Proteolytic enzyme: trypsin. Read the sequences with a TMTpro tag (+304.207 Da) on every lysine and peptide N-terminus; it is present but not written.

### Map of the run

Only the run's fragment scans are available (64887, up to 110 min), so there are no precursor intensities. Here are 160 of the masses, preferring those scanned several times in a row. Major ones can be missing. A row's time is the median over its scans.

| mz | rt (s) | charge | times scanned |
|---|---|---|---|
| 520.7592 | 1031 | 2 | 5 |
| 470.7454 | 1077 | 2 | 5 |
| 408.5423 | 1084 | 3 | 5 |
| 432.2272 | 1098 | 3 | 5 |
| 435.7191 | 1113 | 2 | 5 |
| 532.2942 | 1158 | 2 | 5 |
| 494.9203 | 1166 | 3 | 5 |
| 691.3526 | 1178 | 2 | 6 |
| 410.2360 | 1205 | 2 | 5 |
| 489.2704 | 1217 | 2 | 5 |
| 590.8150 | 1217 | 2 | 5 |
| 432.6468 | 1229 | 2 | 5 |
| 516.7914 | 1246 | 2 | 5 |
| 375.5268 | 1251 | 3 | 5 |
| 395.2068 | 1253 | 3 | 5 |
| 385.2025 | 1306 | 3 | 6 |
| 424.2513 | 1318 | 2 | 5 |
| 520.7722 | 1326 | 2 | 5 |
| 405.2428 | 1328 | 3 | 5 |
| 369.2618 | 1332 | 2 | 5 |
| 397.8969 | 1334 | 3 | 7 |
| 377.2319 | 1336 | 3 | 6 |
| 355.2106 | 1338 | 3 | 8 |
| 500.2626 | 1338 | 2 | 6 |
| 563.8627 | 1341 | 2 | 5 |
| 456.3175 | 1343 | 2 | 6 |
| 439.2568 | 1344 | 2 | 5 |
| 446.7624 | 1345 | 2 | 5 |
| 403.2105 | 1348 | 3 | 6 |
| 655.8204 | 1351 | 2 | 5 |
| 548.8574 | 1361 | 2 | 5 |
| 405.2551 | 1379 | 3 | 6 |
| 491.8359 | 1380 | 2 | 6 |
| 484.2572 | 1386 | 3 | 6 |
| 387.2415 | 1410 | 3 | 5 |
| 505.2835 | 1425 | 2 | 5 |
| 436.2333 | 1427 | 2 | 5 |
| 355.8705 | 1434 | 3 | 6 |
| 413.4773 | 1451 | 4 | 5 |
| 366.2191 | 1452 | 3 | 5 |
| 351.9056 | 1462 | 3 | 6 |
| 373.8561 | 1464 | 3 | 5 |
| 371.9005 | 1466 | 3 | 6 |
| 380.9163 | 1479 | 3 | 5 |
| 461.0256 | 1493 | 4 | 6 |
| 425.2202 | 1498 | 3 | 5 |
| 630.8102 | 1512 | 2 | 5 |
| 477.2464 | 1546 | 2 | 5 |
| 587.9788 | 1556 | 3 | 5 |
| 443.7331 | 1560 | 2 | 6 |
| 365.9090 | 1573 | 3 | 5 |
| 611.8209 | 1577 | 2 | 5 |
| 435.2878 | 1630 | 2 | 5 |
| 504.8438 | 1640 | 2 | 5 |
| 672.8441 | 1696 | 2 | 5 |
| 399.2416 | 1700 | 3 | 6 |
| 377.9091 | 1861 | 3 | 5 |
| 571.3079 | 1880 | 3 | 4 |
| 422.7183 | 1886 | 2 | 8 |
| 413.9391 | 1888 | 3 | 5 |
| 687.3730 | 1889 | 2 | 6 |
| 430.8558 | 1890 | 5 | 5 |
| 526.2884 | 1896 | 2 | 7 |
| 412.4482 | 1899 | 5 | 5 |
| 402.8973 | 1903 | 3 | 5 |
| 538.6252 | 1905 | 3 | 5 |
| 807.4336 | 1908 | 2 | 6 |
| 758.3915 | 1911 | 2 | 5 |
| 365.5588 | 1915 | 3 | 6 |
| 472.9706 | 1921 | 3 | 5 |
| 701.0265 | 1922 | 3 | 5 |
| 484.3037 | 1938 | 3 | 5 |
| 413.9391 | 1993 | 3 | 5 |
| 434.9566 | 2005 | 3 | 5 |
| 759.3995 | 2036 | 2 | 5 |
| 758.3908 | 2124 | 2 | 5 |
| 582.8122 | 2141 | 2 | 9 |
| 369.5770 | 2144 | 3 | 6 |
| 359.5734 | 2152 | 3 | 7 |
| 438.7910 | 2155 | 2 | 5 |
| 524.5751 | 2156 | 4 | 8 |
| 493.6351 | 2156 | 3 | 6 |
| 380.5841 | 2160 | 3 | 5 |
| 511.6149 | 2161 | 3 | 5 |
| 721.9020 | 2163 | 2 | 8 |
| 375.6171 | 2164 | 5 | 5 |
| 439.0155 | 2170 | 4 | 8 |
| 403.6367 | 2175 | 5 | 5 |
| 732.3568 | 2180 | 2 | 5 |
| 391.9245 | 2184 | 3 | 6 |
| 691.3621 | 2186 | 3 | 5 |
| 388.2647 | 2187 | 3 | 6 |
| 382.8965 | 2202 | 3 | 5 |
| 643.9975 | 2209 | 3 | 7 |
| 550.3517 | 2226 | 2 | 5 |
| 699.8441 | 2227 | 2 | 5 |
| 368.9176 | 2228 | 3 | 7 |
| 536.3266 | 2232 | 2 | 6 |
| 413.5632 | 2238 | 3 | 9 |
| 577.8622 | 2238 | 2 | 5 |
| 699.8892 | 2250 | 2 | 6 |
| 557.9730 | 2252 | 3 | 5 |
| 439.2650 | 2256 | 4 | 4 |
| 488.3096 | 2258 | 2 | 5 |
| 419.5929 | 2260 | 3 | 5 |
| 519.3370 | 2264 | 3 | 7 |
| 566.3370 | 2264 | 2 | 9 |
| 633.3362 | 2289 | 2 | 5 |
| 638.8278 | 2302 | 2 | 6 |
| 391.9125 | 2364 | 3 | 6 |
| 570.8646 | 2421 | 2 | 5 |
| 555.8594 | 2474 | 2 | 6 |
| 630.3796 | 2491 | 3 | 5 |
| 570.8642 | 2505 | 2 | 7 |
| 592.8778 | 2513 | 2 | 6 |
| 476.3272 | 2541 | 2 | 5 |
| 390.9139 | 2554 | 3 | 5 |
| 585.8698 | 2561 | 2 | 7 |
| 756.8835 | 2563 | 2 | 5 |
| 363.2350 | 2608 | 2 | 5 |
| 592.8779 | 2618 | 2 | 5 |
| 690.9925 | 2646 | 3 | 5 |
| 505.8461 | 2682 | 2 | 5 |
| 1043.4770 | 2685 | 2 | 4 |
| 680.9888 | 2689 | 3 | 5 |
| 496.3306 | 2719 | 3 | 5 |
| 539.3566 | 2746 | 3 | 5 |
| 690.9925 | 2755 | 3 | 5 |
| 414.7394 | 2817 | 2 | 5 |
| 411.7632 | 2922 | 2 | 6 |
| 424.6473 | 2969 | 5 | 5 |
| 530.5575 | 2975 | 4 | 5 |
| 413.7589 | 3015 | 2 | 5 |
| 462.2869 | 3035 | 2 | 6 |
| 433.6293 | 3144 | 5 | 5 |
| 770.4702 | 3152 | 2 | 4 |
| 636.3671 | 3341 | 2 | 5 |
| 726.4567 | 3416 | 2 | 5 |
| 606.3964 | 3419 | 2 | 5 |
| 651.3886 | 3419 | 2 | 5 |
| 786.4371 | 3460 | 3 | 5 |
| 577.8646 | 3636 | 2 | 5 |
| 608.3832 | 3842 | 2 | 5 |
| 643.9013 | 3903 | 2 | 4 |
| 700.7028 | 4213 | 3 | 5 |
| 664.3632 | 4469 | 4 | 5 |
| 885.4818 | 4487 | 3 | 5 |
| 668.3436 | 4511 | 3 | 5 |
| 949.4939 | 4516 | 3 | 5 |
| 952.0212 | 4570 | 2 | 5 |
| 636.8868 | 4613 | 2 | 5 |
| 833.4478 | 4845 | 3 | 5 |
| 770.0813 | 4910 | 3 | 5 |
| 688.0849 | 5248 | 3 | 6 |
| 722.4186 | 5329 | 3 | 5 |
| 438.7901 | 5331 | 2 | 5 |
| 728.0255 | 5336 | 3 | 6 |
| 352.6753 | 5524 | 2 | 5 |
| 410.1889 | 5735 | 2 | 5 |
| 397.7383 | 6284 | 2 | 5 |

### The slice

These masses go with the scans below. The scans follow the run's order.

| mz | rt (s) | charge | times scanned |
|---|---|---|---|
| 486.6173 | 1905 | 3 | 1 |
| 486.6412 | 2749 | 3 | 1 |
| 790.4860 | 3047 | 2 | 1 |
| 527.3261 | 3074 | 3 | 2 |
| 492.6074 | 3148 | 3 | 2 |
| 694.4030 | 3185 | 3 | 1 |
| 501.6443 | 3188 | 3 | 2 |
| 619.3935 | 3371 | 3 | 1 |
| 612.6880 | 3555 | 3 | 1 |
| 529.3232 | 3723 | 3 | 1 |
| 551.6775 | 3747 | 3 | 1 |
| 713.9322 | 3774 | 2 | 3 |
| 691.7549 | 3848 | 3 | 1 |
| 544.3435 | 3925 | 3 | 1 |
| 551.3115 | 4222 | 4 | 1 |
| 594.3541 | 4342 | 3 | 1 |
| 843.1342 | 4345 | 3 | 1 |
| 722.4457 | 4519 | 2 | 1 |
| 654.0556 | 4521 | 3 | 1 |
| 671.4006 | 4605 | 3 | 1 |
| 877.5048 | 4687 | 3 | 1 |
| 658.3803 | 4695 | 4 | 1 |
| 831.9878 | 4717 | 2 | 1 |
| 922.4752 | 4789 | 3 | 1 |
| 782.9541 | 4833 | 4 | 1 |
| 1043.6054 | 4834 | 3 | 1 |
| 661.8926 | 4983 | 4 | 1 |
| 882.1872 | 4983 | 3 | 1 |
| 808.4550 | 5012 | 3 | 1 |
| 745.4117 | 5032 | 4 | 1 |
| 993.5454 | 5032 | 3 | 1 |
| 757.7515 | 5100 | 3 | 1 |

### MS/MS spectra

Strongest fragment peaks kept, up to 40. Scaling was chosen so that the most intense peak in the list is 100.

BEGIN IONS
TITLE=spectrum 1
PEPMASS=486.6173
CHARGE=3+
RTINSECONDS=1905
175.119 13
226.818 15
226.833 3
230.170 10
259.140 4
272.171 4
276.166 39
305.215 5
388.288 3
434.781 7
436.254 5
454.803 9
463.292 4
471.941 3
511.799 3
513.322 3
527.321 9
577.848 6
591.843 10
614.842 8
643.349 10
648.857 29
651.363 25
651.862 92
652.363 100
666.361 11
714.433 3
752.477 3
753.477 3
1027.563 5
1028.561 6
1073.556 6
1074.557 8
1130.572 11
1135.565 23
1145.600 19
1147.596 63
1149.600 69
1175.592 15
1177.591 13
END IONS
Shortlist:
  MKGQETR 90%
Fragment ions: 175.119 is y1+ | 276.166 is y2+ | 511.799 is y6++ | 436.254 is b1+ | 434.781 is b2++ | 463.292 is b3++ | 527.321 is b4++ | 591.843 is b5++ | 259.140 is y2-NH3+ | 305.215 is whole tag

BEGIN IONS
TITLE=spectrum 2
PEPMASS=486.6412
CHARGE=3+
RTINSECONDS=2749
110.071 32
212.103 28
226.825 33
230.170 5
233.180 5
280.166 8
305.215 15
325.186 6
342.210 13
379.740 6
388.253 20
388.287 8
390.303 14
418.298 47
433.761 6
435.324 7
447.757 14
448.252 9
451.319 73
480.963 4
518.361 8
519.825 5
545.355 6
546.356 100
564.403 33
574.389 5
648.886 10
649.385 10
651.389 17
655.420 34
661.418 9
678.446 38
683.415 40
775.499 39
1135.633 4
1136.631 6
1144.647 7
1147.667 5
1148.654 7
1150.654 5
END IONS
Shortlist:
  IQHPNIK 99%
Fragment ions: 451.319 is y1+ | 564.403 is y2+ | 678.446 is y3+ | 775.499 is y4+ | 388.253 is y4++ | 418.298 is b1+ | 546.356 is b2+ | 683.415 is b3+ | 342.210 is b3++ | 447.757 is b5++ | 661.418 is y3-NH3+ | 379.740 is y4-NH3++ | 390.303 is a1+ | 518.361 is a2+ | 655.420 is a3+ | 480.963 is precursor-NH3+++ | 212.103 is int PN | 325.186 is int PNI | 110.071 is Imm-H | 305.215 is whole tag

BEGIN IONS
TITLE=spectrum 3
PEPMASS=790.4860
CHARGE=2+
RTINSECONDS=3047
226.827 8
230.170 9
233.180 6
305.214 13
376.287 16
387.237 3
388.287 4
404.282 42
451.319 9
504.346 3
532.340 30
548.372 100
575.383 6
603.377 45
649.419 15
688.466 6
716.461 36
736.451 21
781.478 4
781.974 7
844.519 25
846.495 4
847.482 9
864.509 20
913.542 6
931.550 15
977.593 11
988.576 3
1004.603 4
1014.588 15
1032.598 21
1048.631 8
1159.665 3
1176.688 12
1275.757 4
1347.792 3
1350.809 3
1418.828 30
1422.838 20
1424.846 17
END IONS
Shortlist:
  VQAIQSTPK 99%
Fragment ions: 451.319 is y1+ | 548.372 is y2+ | 649.419 is y3+ | 736.451 is y4+ | 864.509 is y5+ | 977.593 is y6+ | 1048.631 is y7+ | 1176.688 is y8+ | 404.282 is b1+ | 532.340 is b2+ | 603.377 is b3+ | 716.461 is b4+ | 844.519 is b5+ | 931.550 is b6+ | 1032.598 is b7+ | 846.495 is y5-H2O+ | 847.482 is y5-NH3+ | 1159.665 is y8-NH3+ | 913.542 is b6-H2O+ | 1014.588 is b7-H2O+ | 376.287 is a1+ | 504.346 is a2+ | 575.383 is a3+ | 688.466 is a4+ | 1004.603 is a7+ | 781.478 is precursor-H2O++ | 781.974 is precursor-NH3++ | 305.214 is whole tag

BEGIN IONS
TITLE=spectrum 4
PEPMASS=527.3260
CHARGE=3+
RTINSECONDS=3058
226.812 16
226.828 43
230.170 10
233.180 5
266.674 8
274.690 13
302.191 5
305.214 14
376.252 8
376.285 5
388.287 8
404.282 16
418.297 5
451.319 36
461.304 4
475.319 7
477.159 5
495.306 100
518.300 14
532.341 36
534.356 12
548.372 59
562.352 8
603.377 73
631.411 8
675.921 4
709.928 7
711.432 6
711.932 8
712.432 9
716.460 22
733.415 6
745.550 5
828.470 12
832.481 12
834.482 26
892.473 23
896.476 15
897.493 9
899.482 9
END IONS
Same neutral mass as scan 3, in a different charge state and at about the same time. The peaks in common include scan 3's b1+, b2+, b3+, b4+, y1+ and y2+.
Shortlist:
  VQAIQSTPK 99%
Fragment ions: 451.319 is y1+ | 548.372 is y2+ | 274.690 is y2++ | 404.282 is b1+ | 532.341 is b2+ | 603.377 is b3+ | 716.460 is b4+ | 631.411 is y3-H2O+ | 376.285 is a1+ | 305.214 is whole tag

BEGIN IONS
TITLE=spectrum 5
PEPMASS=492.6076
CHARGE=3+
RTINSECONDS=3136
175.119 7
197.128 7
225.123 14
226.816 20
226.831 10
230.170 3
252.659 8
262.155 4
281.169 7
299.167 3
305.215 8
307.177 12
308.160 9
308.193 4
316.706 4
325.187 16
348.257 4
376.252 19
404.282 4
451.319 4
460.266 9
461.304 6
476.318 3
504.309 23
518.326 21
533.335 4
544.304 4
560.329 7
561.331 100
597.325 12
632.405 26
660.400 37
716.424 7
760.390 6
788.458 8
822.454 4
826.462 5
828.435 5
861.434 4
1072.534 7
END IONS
Shortlist:
  VGGPTYHWVR 99%
Fragment ions: 175.119 is y1+ | 460.266 is y3+ | 597.325 is y4+ | 299.167 is y4++ | 760.390 is y5+ | 861.434 is y6+ | 1072.534 is y9+ | 404.282 is b1+ | 461.304 is b2+ | 518.326 is b3+ | 716.424 is b5+ | 305.215 is whole tag

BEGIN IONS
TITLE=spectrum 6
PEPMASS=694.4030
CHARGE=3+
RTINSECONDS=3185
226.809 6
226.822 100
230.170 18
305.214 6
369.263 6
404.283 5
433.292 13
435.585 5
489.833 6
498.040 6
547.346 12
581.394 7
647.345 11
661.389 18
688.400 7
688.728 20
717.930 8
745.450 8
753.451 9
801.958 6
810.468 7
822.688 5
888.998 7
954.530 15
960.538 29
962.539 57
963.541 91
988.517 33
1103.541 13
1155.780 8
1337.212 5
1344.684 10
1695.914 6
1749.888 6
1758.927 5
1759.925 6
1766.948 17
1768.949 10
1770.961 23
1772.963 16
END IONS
Shortlist:
  KQLDNNLANISSR 99%
Fragment ions: 647.345 is y6+ | 988.517 is y9+ | 1103.541 is y10+ | 1344.684 is y12+ | 369.263 is b1++ | 433.292 is b2++ | 489.833 is b3++ | 547.346 is b4++ | 661.389 is b6++ | 717.930 is b7++ | 753.451 is b8++ | 810.468 is b9++ | 801.958 is b9-NH3++ | 688.400 is precursor-H2O+++ | 688.728 is precursor-NH3+++ | 305.214 is whole tag

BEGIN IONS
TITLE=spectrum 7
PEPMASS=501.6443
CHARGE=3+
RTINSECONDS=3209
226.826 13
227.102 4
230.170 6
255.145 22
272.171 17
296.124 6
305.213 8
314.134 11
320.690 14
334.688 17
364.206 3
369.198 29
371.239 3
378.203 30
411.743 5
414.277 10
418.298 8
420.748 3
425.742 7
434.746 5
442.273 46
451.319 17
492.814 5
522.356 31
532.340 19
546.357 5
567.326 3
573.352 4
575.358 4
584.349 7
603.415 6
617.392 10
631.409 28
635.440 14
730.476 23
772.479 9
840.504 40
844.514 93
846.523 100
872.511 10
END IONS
Shortlist:
  HPESLLAK 99%
Fragment ions: 451.319 is y1+ | 522.356 is y2+ | 635.440 is y3+ | 442.273 is b1+ | 334.688 is b3++ | 378.203 is b4++ | 434.746 is b5++ | 369.198 is b4-H2O++ | 425.742 is b5-H2O++ | 414.277 is a1+ | 296.124 is int PES-H2O | 314.134 is int PES | 305.213 is whole tag

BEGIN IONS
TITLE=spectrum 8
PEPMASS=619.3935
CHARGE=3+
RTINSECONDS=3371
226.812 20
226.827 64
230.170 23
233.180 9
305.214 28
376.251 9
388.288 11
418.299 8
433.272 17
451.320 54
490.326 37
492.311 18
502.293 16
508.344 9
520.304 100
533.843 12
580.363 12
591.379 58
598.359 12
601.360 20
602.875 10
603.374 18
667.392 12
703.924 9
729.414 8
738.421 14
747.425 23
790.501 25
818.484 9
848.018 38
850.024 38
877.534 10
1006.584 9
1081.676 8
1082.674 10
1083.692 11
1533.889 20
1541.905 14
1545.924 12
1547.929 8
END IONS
Shortlist:
  LKESPIEK 99%
Fragment ions: 451.320 is y1+ | 580.363 is y2+ | 790.501 is y4+ | 877.534 is y5+ | 1006.584 is y6+ | 418.299 is b1+ | 490.326 is b3++ | 533.843 is b4++ | 305.214 is whole tag

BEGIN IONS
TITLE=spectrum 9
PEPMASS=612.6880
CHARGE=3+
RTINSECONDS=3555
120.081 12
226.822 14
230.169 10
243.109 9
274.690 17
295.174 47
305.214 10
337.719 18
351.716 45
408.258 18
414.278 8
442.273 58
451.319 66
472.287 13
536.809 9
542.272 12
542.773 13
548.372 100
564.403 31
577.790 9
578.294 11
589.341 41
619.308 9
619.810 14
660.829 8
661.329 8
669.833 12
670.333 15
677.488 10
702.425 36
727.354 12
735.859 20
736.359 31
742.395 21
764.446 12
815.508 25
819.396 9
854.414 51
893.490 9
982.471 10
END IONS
Shortlist:
  HFLLQESEPK 99%
Fragment ions: 451.319 is y1+ | 548.372 is y2+ | 274.690 is y2++ | 764.446 is y4+ | 893.490 is y5+ | 442.273 is b1+ | 589.341 is b2+ | 295.174 is b2++ | 702.425 is b3+ | 351.716 is b3++ | 815.508 is b4+ | 408.258 is b4++ | 472.287 is b5++ | 536.809 is b6++ | 414.278 is a1+ | 120.081 is Imm-F | 305.214 is whole tag

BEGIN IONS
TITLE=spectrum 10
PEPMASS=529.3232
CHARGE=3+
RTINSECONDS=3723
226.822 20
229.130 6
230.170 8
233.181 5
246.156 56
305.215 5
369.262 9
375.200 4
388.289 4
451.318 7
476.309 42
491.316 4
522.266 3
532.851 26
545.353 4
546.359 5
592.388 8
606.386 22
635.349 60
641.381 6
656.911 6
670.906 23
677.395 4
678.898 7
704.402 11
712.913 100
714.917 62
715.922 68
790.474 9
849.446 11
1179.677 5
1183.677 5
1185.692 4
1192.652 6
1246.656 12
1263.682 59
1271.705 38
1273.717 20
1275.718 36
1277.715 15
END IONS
Shortlist:
  KVDLFEAR 99%
Fragment ions: 246.156 is y2+ | 375.200 is y3+ | 522.266 is y4+ | 635.349 is y5+ | 849.446 is y7+ | 369.262 is b1++ | 476.309 is b3++ | 532.851 is b4++ | 606.386 is b5++ | 670.906 is b6++ | 229.130 is y2-NH3+ | 305.215 is whole tag

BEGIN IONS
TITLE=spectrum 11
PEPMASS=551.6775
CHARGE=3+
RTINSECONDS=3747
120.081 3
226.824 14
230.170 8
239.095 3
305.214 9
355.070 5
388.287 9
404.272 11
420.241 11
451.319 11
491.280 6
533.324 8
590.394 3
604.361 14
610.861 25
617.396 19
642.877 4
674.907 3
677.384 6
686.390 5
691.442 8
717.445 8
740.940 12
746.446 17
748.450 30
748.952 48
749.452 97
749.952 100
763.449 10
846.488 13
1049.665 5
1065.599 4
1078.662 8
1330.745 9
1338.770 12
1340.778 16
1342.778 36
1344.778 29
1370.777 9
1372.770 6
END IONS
Shortlist:
  DALLEVTRK 99%
Fragment ions: 451.319 is y1+ | 404.272 is y4++ | 1049.665 is y6+ | 617.396 is y8++ | 420.241 is b1+ | 491.280 is b2+ | 604.361 is b3+ | 717.445 is b4+ | 846.488 is b5+ | 590.394 is y2-NH3+ | 691.442 is y3-NH3+ | 305.214 is whole tag

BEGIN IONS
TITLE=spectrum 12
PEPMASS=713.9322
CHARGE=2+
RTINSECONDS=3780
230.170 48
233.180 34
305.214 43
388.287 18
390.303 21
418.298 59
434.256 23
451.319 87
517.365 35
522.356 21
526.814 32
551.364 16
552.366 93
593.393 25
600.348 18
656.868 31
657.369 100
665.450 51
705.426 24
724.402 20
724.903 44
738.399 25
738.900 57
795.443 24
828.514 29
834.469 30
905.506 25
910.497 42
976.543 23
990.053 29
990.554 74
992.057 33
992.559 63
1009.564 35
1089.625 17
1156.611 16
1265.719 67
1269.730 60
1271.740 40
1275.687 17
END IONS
Shortlist:
  LVGMEAAK 99%
Fragment ions: 451.319 is y1+ | 522.356 is y2+ | 593.393 is y3+ | 910.497 is y6+ | 1009.564 is y7+ | 418.298 is b1+ | 517.365 is b2+ | 705.426 is b4+ | 834.469 is b5+ | 905.506 is b6+ | 976.543 is b7+ | 390.303 is a1+ | 305.214 is whole tag
Another precursor seems to contribute: EKGEFNYLTK, 3+, precursor 714.42. Ions: 552.366 is y2+ | 665.450 is y3+ | 828.514 is y4+ | 1089.625 is y6+ | 1275.687 is y8+

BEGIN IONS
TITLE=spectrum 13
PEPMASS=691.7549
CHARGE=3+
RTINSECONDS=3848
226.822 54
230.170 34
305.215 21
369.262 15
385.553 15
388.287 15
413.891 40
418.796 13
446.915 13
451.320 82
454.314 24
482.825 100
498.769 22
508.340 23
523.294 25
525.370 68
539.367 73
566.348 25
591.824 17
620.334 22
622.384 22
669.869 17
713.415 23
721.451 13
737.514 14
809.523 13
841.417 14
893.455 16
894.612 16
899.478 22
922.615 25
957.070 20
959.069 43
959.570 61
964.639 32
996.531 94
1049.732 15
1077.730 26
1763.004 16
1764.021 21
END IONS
Shortlist:
  KVAGIPGEFDK 99%
Fragment ions: 451.320 is y1+ | 566.348 is y2+ | 713.415 is y3+ | 899.478 is y5+ | 996.531 is y6+ | 498.769 is y6++ | 737.514 is b1+ | 369.262 is b1++ | 418.796 is b2++ | 454.314 is b3++ | 964.639 is b4+ | 482.825 is b4++ | 1077.730 is b5+ | 539.367 is b5++ | 1049.732 is a5+ | 305.215 is whole tag

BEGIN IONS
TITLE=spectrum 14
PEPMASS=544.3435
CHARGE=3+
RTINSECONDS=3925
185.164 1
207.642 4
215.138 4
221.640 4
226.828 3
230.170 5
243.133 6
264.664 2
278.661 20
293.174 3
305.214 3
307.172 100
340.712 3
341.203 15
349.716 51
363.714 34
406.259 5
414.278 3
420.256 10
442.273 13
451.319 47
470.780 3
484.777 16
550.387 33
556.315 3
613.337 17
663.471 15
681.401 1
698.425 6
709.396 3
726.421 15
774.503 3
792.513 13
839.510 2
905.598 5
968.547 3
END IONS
Shortlist:
  HNGIIELVK 99%
Fragment ions: 451.319 is y1+ | 550.387 is y2+ | 663.471 is y3+ | 792.513 is y4+ | 905.598 is y5+ | 442.273 is b1+ | 221.640 is b1++ | 556.315 is b2+ | 278.661 is b2++ | 613.337 is b3+ | 307.172 is b3++ | 726.421 is b4+ | 363.714 is b4++ | 839.510 is b5+ | 420.256 is b5++ | 968.547 is b6+ | 484.777 is b6++ | 774.503 is y4-H2O+ | 709.396 is b4-NH3+ | 414.278 is a1+ | 698.425 is a4+ | 215.138 is int IE-CO | 243.133 is int IE | 305.214 is whole tag

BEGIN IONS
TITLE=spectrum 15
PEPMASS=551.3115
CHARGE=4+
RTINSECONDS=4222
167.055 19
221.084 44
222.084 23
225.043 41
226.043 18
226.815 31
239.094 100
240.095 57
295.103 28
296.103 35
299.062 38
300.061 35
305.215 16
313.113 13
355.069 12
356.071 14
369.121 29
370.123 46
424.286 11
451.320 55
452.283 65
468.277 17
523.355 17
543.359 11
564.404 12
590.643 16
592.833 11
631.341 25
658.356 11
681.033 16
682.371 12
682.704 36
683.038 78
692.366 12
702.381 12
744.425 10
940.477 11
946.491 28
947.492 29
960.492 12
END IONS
Shortlist: no confident match

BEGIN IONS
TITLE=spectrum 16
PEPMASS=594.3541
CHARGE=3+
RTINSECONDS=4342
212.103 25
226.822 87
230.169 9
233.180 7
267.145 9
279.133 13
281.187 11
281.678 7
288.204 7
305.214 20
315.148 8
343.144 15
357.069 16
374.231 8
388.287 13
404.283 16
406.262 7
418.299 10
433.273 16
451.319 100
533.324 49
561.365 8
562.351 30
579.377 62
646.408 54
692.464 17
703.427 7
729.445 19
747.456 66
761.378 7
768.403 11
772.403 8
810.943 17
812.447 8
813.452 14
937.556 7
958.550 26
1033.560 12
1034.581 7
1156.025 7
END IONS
Shortlist:
  VEITPGGMLQK 99%
Fragment ions: 451.319 is y1+ | 579.377 is y2+ | 692.464 is y3+ | 404.283 is b1+ | 533.324 is b2+ | 646.408 is b3+ | 747.456 is b4+ | 958.550 is b7+ | 561.365 is y2-H2O+ | 562.351 is y2-NH3+ | 281.678 is y2-NH3++ | 729.445 is b4-H2O+ | 212.103 is int PGG | 343.144 is int PGGM | 305.214 is whole tag

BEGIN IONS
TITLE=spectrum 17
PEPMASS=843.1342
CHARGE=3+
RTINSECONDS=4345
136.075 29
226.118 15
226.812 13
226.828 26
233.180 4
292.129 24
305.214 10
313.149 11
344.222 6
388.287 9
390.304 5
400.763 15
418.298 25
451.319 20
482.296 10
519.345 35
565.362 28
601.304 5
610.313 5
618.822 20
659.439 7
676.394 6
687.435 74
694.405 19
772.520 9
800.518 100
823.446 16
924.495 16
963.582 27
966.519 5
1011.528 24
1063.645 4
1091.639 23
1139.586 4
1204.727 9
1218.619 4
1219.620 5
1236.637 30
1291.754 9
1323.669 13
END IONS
Shortlist:
  ITPAIYQISPQSTEENK 99%
Fragment ions: 451.319 is y1+ | 565.362 is y2+ | 694.405 is y3+ | 823.446 is y4+ | 924.495 is y5+ | 1011.528 is y6+ | 1139.586 is y7+ | 1236.637 is y8+ | 618.822 is y8++ | 1323.669 is y9+ | 418.298 is b1+ | 519.345 is b2+ | 687.435 is b4+ | 800.518 is b5+ | 963.582 is b6+ | 1091.639 is b7+ | 1204.727 is b8+ | 1291.754 is b9+ | 676.394 is y3-H2O+ | 1218.619 is y8-H2O+ | 1219.620 is y8-NH3+ | 610.313 is y8-NH3++ | 390.304 is a1+ | 659.439 is a4+ | 772.520 is a5+ | 1063.645 is a7+ | 226.118 is int PQ | 292.129 is int YQ | 313.149 is int SPQ | 136.075 is Imm-Y | 305.214 is whole tag

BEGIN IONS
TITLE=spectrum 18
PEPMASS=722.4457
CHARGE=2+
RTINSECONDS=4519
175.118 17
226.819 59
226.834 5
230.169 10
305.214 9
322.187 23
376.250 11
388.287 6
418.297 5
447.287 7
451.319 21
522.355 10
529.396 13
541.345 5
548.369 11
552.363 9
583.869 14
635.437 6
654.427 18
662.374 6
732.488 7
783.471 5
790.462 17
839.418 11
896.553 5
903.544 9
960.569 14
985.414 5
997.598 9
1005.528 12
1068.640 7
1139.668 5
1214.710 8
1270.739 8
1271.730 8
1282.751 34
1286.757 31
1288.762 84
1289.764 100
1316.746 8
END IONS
Shortlist:
  AATIELGPLVR 99%
Fragment ions: 175.118 is y1+ | 541.345 is y5+ | 654.427 is y6+ | 783.471 is y7+ | 896.553 is y8+ | 997.598 is y9+ | 1068.640 is y10+ | 376.250 is b1+ | 447.287 is b2+ | 790.462 is b5+ | 903.544 is b6+ | 960.569 is b7+ | 305.214 is whole tag

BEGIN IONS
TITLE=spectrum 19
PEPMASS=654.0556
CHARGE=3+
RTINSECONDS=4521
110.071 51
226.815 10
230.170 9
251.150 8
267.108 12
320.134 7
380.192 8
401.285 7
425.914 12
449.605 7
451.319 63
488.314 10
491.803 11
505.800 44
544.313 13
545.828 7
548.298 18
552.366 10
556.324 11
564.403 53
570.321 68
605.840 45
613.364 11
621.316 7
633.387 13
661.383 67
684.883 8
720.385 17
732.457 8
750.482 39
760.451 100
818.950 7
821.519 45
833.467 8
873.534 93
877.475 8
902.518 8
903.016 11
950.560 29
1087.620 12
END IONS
Shortlist:
  GEGLVLHEAWLK 99%
Fragment ions: 451.319 is y1+ | 564.403 is y2+ | 750.482 is y3+ | 821.519 is y4+ | 950.560 is y5+ | 1087.620 is y6+ | 544.313 is y6++ | 548.298 is b3+ | 661.383 is b4+ | 760.451 is b5+ | 873.534 is b6+ | 505.800 is b7++ | 570.321 is b8++ | 605.840 is b9++ | 633.387 is a4+ | 732.457 is a5+ | 251.150 is int LH | 267.108 is int HE | 380.192 is int LHE | 110.071 is Imm-H

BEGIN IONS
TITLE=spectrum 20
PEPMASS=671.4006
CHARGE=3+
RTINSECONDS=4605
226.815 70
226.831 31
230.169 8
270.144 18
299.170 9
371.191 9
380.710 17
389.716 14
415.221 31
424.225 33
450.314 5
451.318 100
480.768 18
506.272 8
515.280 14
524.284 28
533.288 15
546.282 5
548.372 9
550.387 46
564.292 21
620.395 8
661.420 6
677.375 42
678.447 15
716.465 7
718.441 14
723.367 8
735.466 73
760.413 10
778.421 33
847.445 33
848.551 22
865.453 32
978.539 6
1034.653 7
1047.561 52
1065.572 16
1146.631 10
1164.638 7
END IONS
Shortlist:
  DGSLTSISVIGQVK 99%
Fragment ions: 451.318 is y1+ | 550.387 is y2+ | 678.447 is y3+ | 735.466 is y4+ | 848.551 is y5+ | 1034.653 is y7+ | 564.292 is b3+ | 677.375 is b4+ | 778.421 is b5+ | 865.453 is b6+ | 978.539 is b7+ | 1065.572 is b8+ | 1164.638 is b9+ | 661.420 is y3-NH3+ | 718.441 is y4-NH3+ | 546.282 is b3-H2O+ | 760.413 is b5-H2O+ | 847.445 is b6-H2O+ | 1047.561 is b8-H2O+ | 1146.631 is b9-H2O+ | 299.170 is int IGQ

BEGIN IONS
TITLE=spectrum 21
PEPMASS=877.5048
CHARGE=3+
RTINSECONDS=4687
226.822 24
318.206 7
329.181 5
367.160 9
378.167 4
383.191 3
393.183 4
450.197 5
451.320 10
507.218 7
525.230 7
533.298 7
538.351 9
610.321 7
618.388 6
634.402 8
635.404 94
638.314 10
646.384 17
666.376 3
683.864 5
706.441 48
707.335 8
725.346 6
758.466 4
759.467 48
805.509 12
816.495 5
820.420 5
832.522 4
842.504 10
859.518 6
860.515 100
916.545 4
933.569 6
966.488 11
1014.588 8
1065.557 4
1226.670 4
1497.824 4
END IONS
Shortlist:
  NNLLTPGPDTGISLQVAPSK 99%
Fragment ions: 451.320 is y1+ | 538.351 is y2+ | 635.404 is y3+ | 318.206 is y3++ | 706.441 is y4+ | 805.509 is y5+ | 933.569 is y6+ | 533.298 is b2+ | 646.384 is b3+ | 759.467 is b4+ | 860.515 is b5+ | 1014.588 is b7+ | 1226.670 is b9+ | 1497.824 is b12+ | 916.545 is y6-NH3+ | 842.504 is b5-H2O+ | 618.388 is a3+ | 832.522 is a5+ | 329.181 is int SLQ | 367.160 is int PGPD | 525.230 is int PGPDTG

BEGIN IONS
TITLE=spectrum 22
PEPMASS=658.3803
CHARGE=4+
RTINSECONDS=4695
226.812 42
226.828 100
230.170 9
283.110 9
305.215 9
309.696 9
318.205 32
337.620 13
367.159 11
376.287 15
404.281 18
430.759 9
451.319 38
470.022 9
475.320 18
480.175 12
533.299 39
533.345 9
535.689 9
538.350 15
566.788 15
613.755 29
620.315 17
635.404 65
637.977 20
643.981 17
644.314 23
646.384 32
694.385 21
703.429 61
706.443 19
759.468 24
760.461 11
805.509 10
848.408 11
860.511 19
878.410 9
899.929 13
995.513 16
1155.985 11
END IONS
The same neutral mass as scan 21, in a different charge state and at about the same time. The peaks in common include scan 21's b4+, b5+, y1+, y2+, y3+, y3++, y4+ and y5+.
Shortlist:
  NNLLTPGPDTGISLQVAPSK 90%
Fragment ions: 451.319 is y1+ | 538.350 is y2+ | 635.404 is y3+ | 318.205 is y3++ | 706.443 is y4+ | 805.509 is y5+ | 533.299 is b2+ | 646.384 is b3+ | 759.468 is b4+ | 860.511 is b5+ | 309.696 is y3-NH3++ | 367.159 is int PGPD | 305.215 is whole tag

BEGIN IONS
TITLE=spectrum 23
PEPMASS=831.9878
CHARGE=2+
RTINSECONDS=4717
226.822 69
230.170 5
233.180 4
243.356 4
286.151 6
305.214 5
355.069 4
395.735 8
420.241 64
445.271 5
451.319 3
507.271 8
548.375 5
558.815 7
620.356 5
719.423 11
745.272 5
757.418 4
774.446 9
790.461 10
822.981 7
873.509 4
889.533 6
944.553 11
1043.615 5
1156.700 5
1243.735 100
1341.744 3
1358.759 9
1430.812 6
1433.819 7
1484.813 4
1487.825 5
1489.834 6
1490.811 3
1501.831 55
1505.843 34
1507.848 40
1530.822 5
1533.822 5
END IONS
Shortlist:
  N[Deamidated]SLVAVSTGLLQR 99%
Fragment ions: 774.446 is y7+ | 873.509 is y8+ | 944.553 is y9+ | 1043.615 is y10+ | 1156.700 is y11+ | 1243.735 is y12+ | 420.241 is b1+ | 507.271 is b2+ | 620.356 is b3+ | 719.423 is b4+ | 790.461 is b5+ | 889.533 is b6+ | 286.151 is y2-NH3+ | 757.418 is y7-NH3+ | 822.981 is precursor-H2O++ | 305.214 is whole tag

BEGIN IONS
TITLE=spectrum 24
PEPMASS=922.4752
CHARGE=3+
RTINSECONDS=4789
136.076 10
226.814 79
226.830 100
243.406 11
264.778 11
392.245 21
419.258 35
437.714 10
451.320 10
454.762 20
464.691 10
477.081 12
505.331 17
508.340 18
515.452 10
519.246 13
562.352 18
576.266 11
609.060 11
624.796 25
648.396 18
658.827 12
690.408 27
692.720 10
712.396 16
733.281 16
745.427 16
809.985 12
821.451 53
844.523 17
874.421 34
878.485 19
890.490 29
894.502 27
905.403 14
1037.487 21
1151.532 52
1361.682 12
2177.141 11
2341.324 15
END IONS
Shortlist:
  NPGADDYNPLYIYGPVGM[Oxidation]GK 90%
Fragment ions: 451.320 is y1+ | 508.340 is y2+ | 712.396 is y4+ | 454.762 is y6++ | 419.258 is b1+ | 874.421 is b6+ | 1037.487 is b7+ | 1151.532 is b8+ | 648.396 is y4-CH4SO+ | 844.523 is y6-CH4SO+ | 136.076 is Imm-Y

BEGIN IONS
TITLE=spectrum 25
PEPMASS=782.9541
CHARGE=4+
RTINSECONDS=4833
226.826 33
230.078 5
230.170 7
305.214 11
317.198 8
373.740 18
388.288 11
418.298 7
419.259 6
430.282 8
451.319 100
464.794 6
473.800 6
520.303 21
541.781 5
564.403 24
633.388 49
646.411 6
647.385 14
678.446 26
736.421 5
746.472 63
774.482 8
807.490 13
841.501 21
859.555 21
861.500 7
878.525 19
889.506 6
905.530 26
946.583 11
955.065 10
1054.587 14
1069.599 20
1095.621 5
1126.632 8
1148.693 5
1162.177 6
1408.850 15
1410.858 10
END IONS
Shortlist:
  NTLLLSSTDKQVNDIAENIK 99%
Fragment ions: 451.319 is y1+ | 564.403 is y2+ | 678.446 is y3+ | 807.490 is y4+ | 878.525 is y5+ | 419.259 is b1+ | 520.303 is b2+ | 633.388 is b3+ | 746.472 is b4+ | 859.555 is b5+ | 946.583 is b6+ | 841.501 is b10++ | 905.530 is b11++ | 955.065 is b12++ | 1069.599 is b14++ | 861.500 is y5-NH3+ | 230.078 is int ND | 774.482 is int KQVN | 305.214 is whole tag

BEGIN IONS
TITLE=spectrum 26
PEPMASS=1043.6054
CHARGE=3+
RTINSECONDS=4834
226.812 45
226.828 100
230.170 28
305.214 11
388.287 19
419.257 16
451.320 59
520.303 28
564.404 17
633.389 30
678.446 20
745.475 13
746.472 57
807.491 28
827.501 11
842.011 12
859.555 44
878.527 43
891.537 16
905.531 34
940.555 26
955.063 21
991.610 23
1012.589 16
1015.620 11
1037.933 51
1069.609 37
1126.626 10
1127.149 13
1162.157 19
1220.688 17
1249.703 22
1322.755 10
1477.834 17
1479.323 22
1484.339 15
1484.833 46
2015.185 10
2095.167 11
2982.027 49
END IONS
Same neutral mass as scan 25, in a different charge state and at about the same time. Recurring here: that scan's b11++, b12++, b14++, y1+, y2+, y3+, y4+ and y5+.
Shortlist:
  NTLLLSSTDKQVNDIAENIK 99%
Fragment ions: 451.320 is y1+ | 564.404 is y2+ | 678.446 is y3+ | 807.491 is y4+ | 878.527 is y5+ | 991.610 is y6+ | 1220.688 is y8+ | 940.555 is y11++ | 419.257 is b1+ | 520.303 is b2+ | 633.389 is b3+ | 746.472 is b4+ | 859.555 is b5+ | 1249.703 is b9+ | 905.531 is b11++ | 955.063 is b12++ | 1069.609 is b14++ | 1126.626 is y15-H2O++ | 1015.620 is b7-H2O+ | 1037.933 is precursor-NH3+++ | 305.214 is whole tag

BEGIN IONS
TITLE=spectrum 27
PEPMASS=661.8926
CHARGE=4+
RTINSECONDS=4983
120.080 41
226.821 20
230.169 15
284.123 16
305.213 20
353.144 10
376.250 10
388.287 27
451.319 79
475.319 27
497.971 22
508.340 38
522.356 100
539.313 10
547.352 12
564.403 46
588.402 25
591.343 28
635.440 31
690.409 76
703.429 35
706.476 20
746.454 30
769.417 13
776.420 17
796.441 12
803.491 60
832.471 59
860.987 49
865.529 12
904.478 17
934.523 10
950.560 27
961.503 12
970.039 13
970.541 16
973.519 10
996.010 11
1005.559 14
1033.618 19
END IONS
Shortlist:
  AVLDELNKGGDFAALAK 99%
Fragment ions: 451.319 is y1+ | 522.356 is y2+ | 635.440 is y3+ | 706.476 is y4+ | 376.250 is b1+ | 475.319 is b2+ | 588.402 is b3+ | 703.429 is b4+ | 832.471 is b5+ | 746.454 is b8++ | 860.987 is b11++ | 934.523 is b12++ | 970.039 is b13++ | 1005.559 is b14++ | 547.352 is int NK | 120.080 is Imm-F | 305.213 is whole tag | 970.541 is b13++ isotope
Another precursor seems to contribute: QTGVIFPADSVKL, 3+, precursor 661.73. Ions: 564.403 is y2+ | 591.343 is b3+ | 690.409 is b4+ | 803.491 is b5+ | 865.529 is y5+ | 950.560 is b6+ | 1033.618 is y7+

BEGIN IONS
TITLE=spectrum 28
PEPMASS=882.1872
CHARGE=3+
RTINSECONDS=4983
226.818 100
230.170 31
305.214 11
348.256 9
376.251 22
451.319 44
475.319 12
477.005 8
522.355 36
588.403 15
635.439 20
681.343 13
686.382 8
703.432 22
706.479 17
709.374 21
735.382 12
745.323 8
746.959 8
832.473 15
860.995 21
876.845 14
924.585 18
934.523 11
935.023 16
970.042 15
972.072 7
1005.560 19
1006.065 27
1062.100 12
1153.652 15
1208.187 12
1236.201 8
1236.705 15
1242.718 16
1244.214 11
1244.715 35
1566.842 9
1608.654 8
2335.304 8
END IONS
The same neutral mass as scan 27, in a different charge state and at about the same time. The peaks in common include scan 27's b11++, b12++, b13++, b14++, y1+, y2+, y3+ and y4+.
Shortlist:
  AVLDELNKGGDFAALAK 99%
Fragment ions: 451.319 is y1+ | 522.355 is y2+ | 635.439 is y3+ | 706.479 is y4+ | 924.585 is y6+ | 1153.652 is y9+ | 376.251 is b1+ | 475.319 is b2+ | 588.403 is b3+ | 703.432 is b4+ | 832.473 is b5+ | 860.995 is b11++ | 934.523 is b12++ | 970.042 is b13++ | 1005.560 is b14++ | 1062.100 is b15++ | 348.256 is a1+ | 305.214 is whole tag | 935.023 is b12++ isotope | 1006.065 is b14++ isotope

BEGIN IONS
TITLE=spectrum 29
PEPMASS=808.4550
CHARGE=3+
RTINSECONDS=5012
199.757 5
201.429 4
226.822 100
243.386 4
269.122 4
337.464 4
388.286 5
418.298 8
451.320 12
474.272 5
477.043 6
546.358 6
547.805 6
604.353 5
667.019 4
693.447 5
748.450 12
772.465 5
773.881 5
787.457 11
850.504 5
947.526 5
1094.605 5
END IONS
Shortlist:
  LGLTEEFILAM[Oxidation]HPEAK 90%
Fragment ions: 451.320 is y1+ | 748.450 is y4+ | 418.298 is b1+ | 1094.605 is b7+

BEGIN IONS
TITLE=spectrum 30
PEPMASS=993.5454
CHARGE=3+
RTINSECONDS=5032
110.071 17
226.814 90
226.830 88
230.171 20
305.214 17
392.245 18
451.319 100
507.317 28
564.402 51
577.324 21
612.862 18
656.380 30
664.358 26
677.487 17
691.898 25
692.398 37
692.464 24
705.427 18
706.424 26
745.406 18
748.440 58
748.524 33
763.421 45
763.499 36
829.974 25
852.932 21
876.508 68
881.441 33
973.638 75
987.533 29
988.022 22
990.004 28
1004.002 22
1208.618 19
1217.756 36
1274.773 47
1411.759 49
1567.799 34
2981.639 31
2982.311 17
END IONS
Shortlist:
  SGQSVIFNESVDHGPFPLAQLK 99%
Fragment ions: 451.319 is y1+ | 564.402 is y2+ | 692.464 is y3+ | 763.499 is y4+ | 973.638 is y6+ | 1217.756 is y8+ | 1274.773 is y9+ | 706.424 is y10++ | 392.245 is b1+ | 577.324 is b3+ | 664.358 is b4+ | 763.421 is b5+ | 876.508 is b6+ | 1567.799 is b12+ | 852.932 is b13++ | 881.441 is b14++ | 745.406 is b5-H2O+ | 987.533 is precursor-H2O+++ | 110.071 is Imm-H | 305.214 is whole tag

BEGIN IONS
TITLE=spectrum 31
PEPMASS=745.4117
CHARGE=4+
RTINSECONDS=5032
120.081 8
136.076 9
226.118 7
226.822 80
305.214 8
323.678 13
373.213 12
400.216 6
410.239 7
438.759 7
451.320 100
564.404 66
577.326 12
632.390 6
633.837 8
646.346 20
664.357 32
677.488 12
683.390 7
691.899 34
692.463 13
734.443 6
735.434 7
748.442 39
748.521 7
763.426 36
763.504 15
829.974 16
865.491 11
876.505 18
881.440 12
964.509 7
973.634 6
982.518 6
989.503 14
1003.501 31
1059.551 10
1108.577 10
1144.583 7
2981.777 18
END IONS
Same neutral mass as scan 30, at another charge and at about the same time. The peaks in common include that scan's b5+, b6+, b14++, y1+, y2+, y3+, y4+ and y6+.
Shortlist:
  SGQSVIFNESVDHGPFPLAQLK 90%
Fragment ions: 451.320 is y1+ | 564.404 is y2+ | 692.463 is y3+ | 763.504 is y4+ | 973.634 is y6+ | 577.326 is b3+ | 664.357 is b4+ | 763.426 is b5+ | 876.505 is b6+ | 881.440 is b14++ | 1003.501 is b16++ | 1108.577 is b18++ | 646.346 is b4-H2O+ | 735.434 is a5+ | 410.239 is int PLAQ | 120.081 is Imm-F | 305.214 is whole tag

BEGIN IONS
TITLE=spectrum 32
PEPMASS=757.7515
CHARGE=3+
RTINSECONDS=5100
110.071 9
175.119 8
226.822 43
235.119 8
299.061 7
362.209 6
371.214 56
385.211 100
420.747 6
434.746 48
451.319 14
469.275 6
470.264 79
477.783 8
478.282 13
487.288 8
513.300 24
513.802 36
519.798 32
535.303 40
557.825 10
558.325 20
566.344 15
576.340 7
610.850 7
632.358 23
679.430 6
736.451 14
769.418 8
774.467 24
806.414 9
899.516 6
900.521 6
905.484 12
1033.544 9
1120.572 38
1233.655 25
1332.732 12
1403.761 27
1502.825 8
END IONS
Shortlist:
  TEPHVAVLSQVQQFLDR 99%
Fragment ions: 175.119 is y1+ | 806.414 is y6+ | 905.484 is y7+ | 1033.544 is y8+ | 1120.572 is y9+ | 1233.655 is y10+ | 1332.732 is y11+ | 1403.761 is y12+ | 1502.825 is y13+ | 535.303 is b2+ | 632.358 is b3+ | 769.418 is b4+ | 385.211 is b4++ | 434.746 is b5++ | 470.264 is b6++ | 519.798 is b7++ | 576.340 is b8++ | 610.850 is b9-H2O++ | 235.119 is int PH | 110.071 is Imm-H

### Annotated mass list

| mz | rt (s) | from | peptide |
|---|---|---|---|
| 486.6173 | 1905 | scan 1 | MKGQETR |
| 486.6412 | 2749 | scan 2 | IQHPNIK |
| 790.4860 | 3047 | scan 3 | VQAIQSTPK |
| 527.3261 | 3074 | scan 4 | VQAIQSTPK |
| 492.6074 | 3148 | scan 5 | VGGPTYHWVR |
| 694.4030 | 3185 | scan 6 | KQLDNNLANISSR |
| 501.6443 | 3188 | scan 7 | HPESLLAK |
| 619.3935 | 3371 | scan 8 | LKESPIEK |
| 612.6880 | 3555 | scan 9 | HFLLQESEPK |
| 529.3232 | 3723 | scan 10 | KVDLFEAR |
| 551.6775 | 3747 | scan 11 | DALLEVTRK |
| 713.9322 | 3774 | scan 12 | LVGMEAAK |
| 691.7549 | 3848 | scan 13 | KVAGIPGEFDK |
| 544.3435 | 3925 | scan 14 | HNGIIELVK |
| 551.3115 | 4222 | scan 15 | unlabelled |
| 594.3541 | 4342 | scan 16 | VEITPGGMLQK |
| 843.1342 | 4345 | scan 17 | ITPAIYQISPQSTEENK |
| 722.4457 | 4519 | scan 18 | AATIELGPLVR |
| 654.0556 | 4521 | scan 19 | GEGLVLHEAWLK |
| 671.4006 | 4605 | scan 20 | DGSLTSISVIGQVK |
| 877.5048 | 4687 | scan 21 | NNLLTPGPDTGISLQVAPSK |
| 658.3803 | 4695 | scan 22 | NNLLTPGPDTGISLQVAPSK |
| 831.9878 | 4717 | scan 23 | N[Deamidated]SLVAVSTGLLQR |
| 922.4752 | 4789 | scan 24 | NPGADDYNPLYIYGPVGM[Oxidation]GK |
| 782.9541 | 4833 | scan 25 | NTLLLSSTDKQVNDIAENIK |
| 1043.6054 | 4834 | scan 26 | NTLLLSSTDKQVNDIAENIK |
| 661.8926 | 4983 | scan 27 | AVLDELNKGGDFAALAK |
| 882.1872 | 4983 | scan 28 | AVLDELNKGGDFAALAK |
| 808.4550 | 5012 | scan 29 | LGLTEEFILAM[Oxidation]HPEAK |
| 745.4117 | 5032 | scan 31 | SGQSVIFNESVDHGPFPLAQLK |
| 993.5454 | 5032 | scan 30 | SGQSVIFNESVDHGPFPLAQLK |
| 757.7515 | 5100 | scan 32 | TEPHVAVLSQVQQFLDR |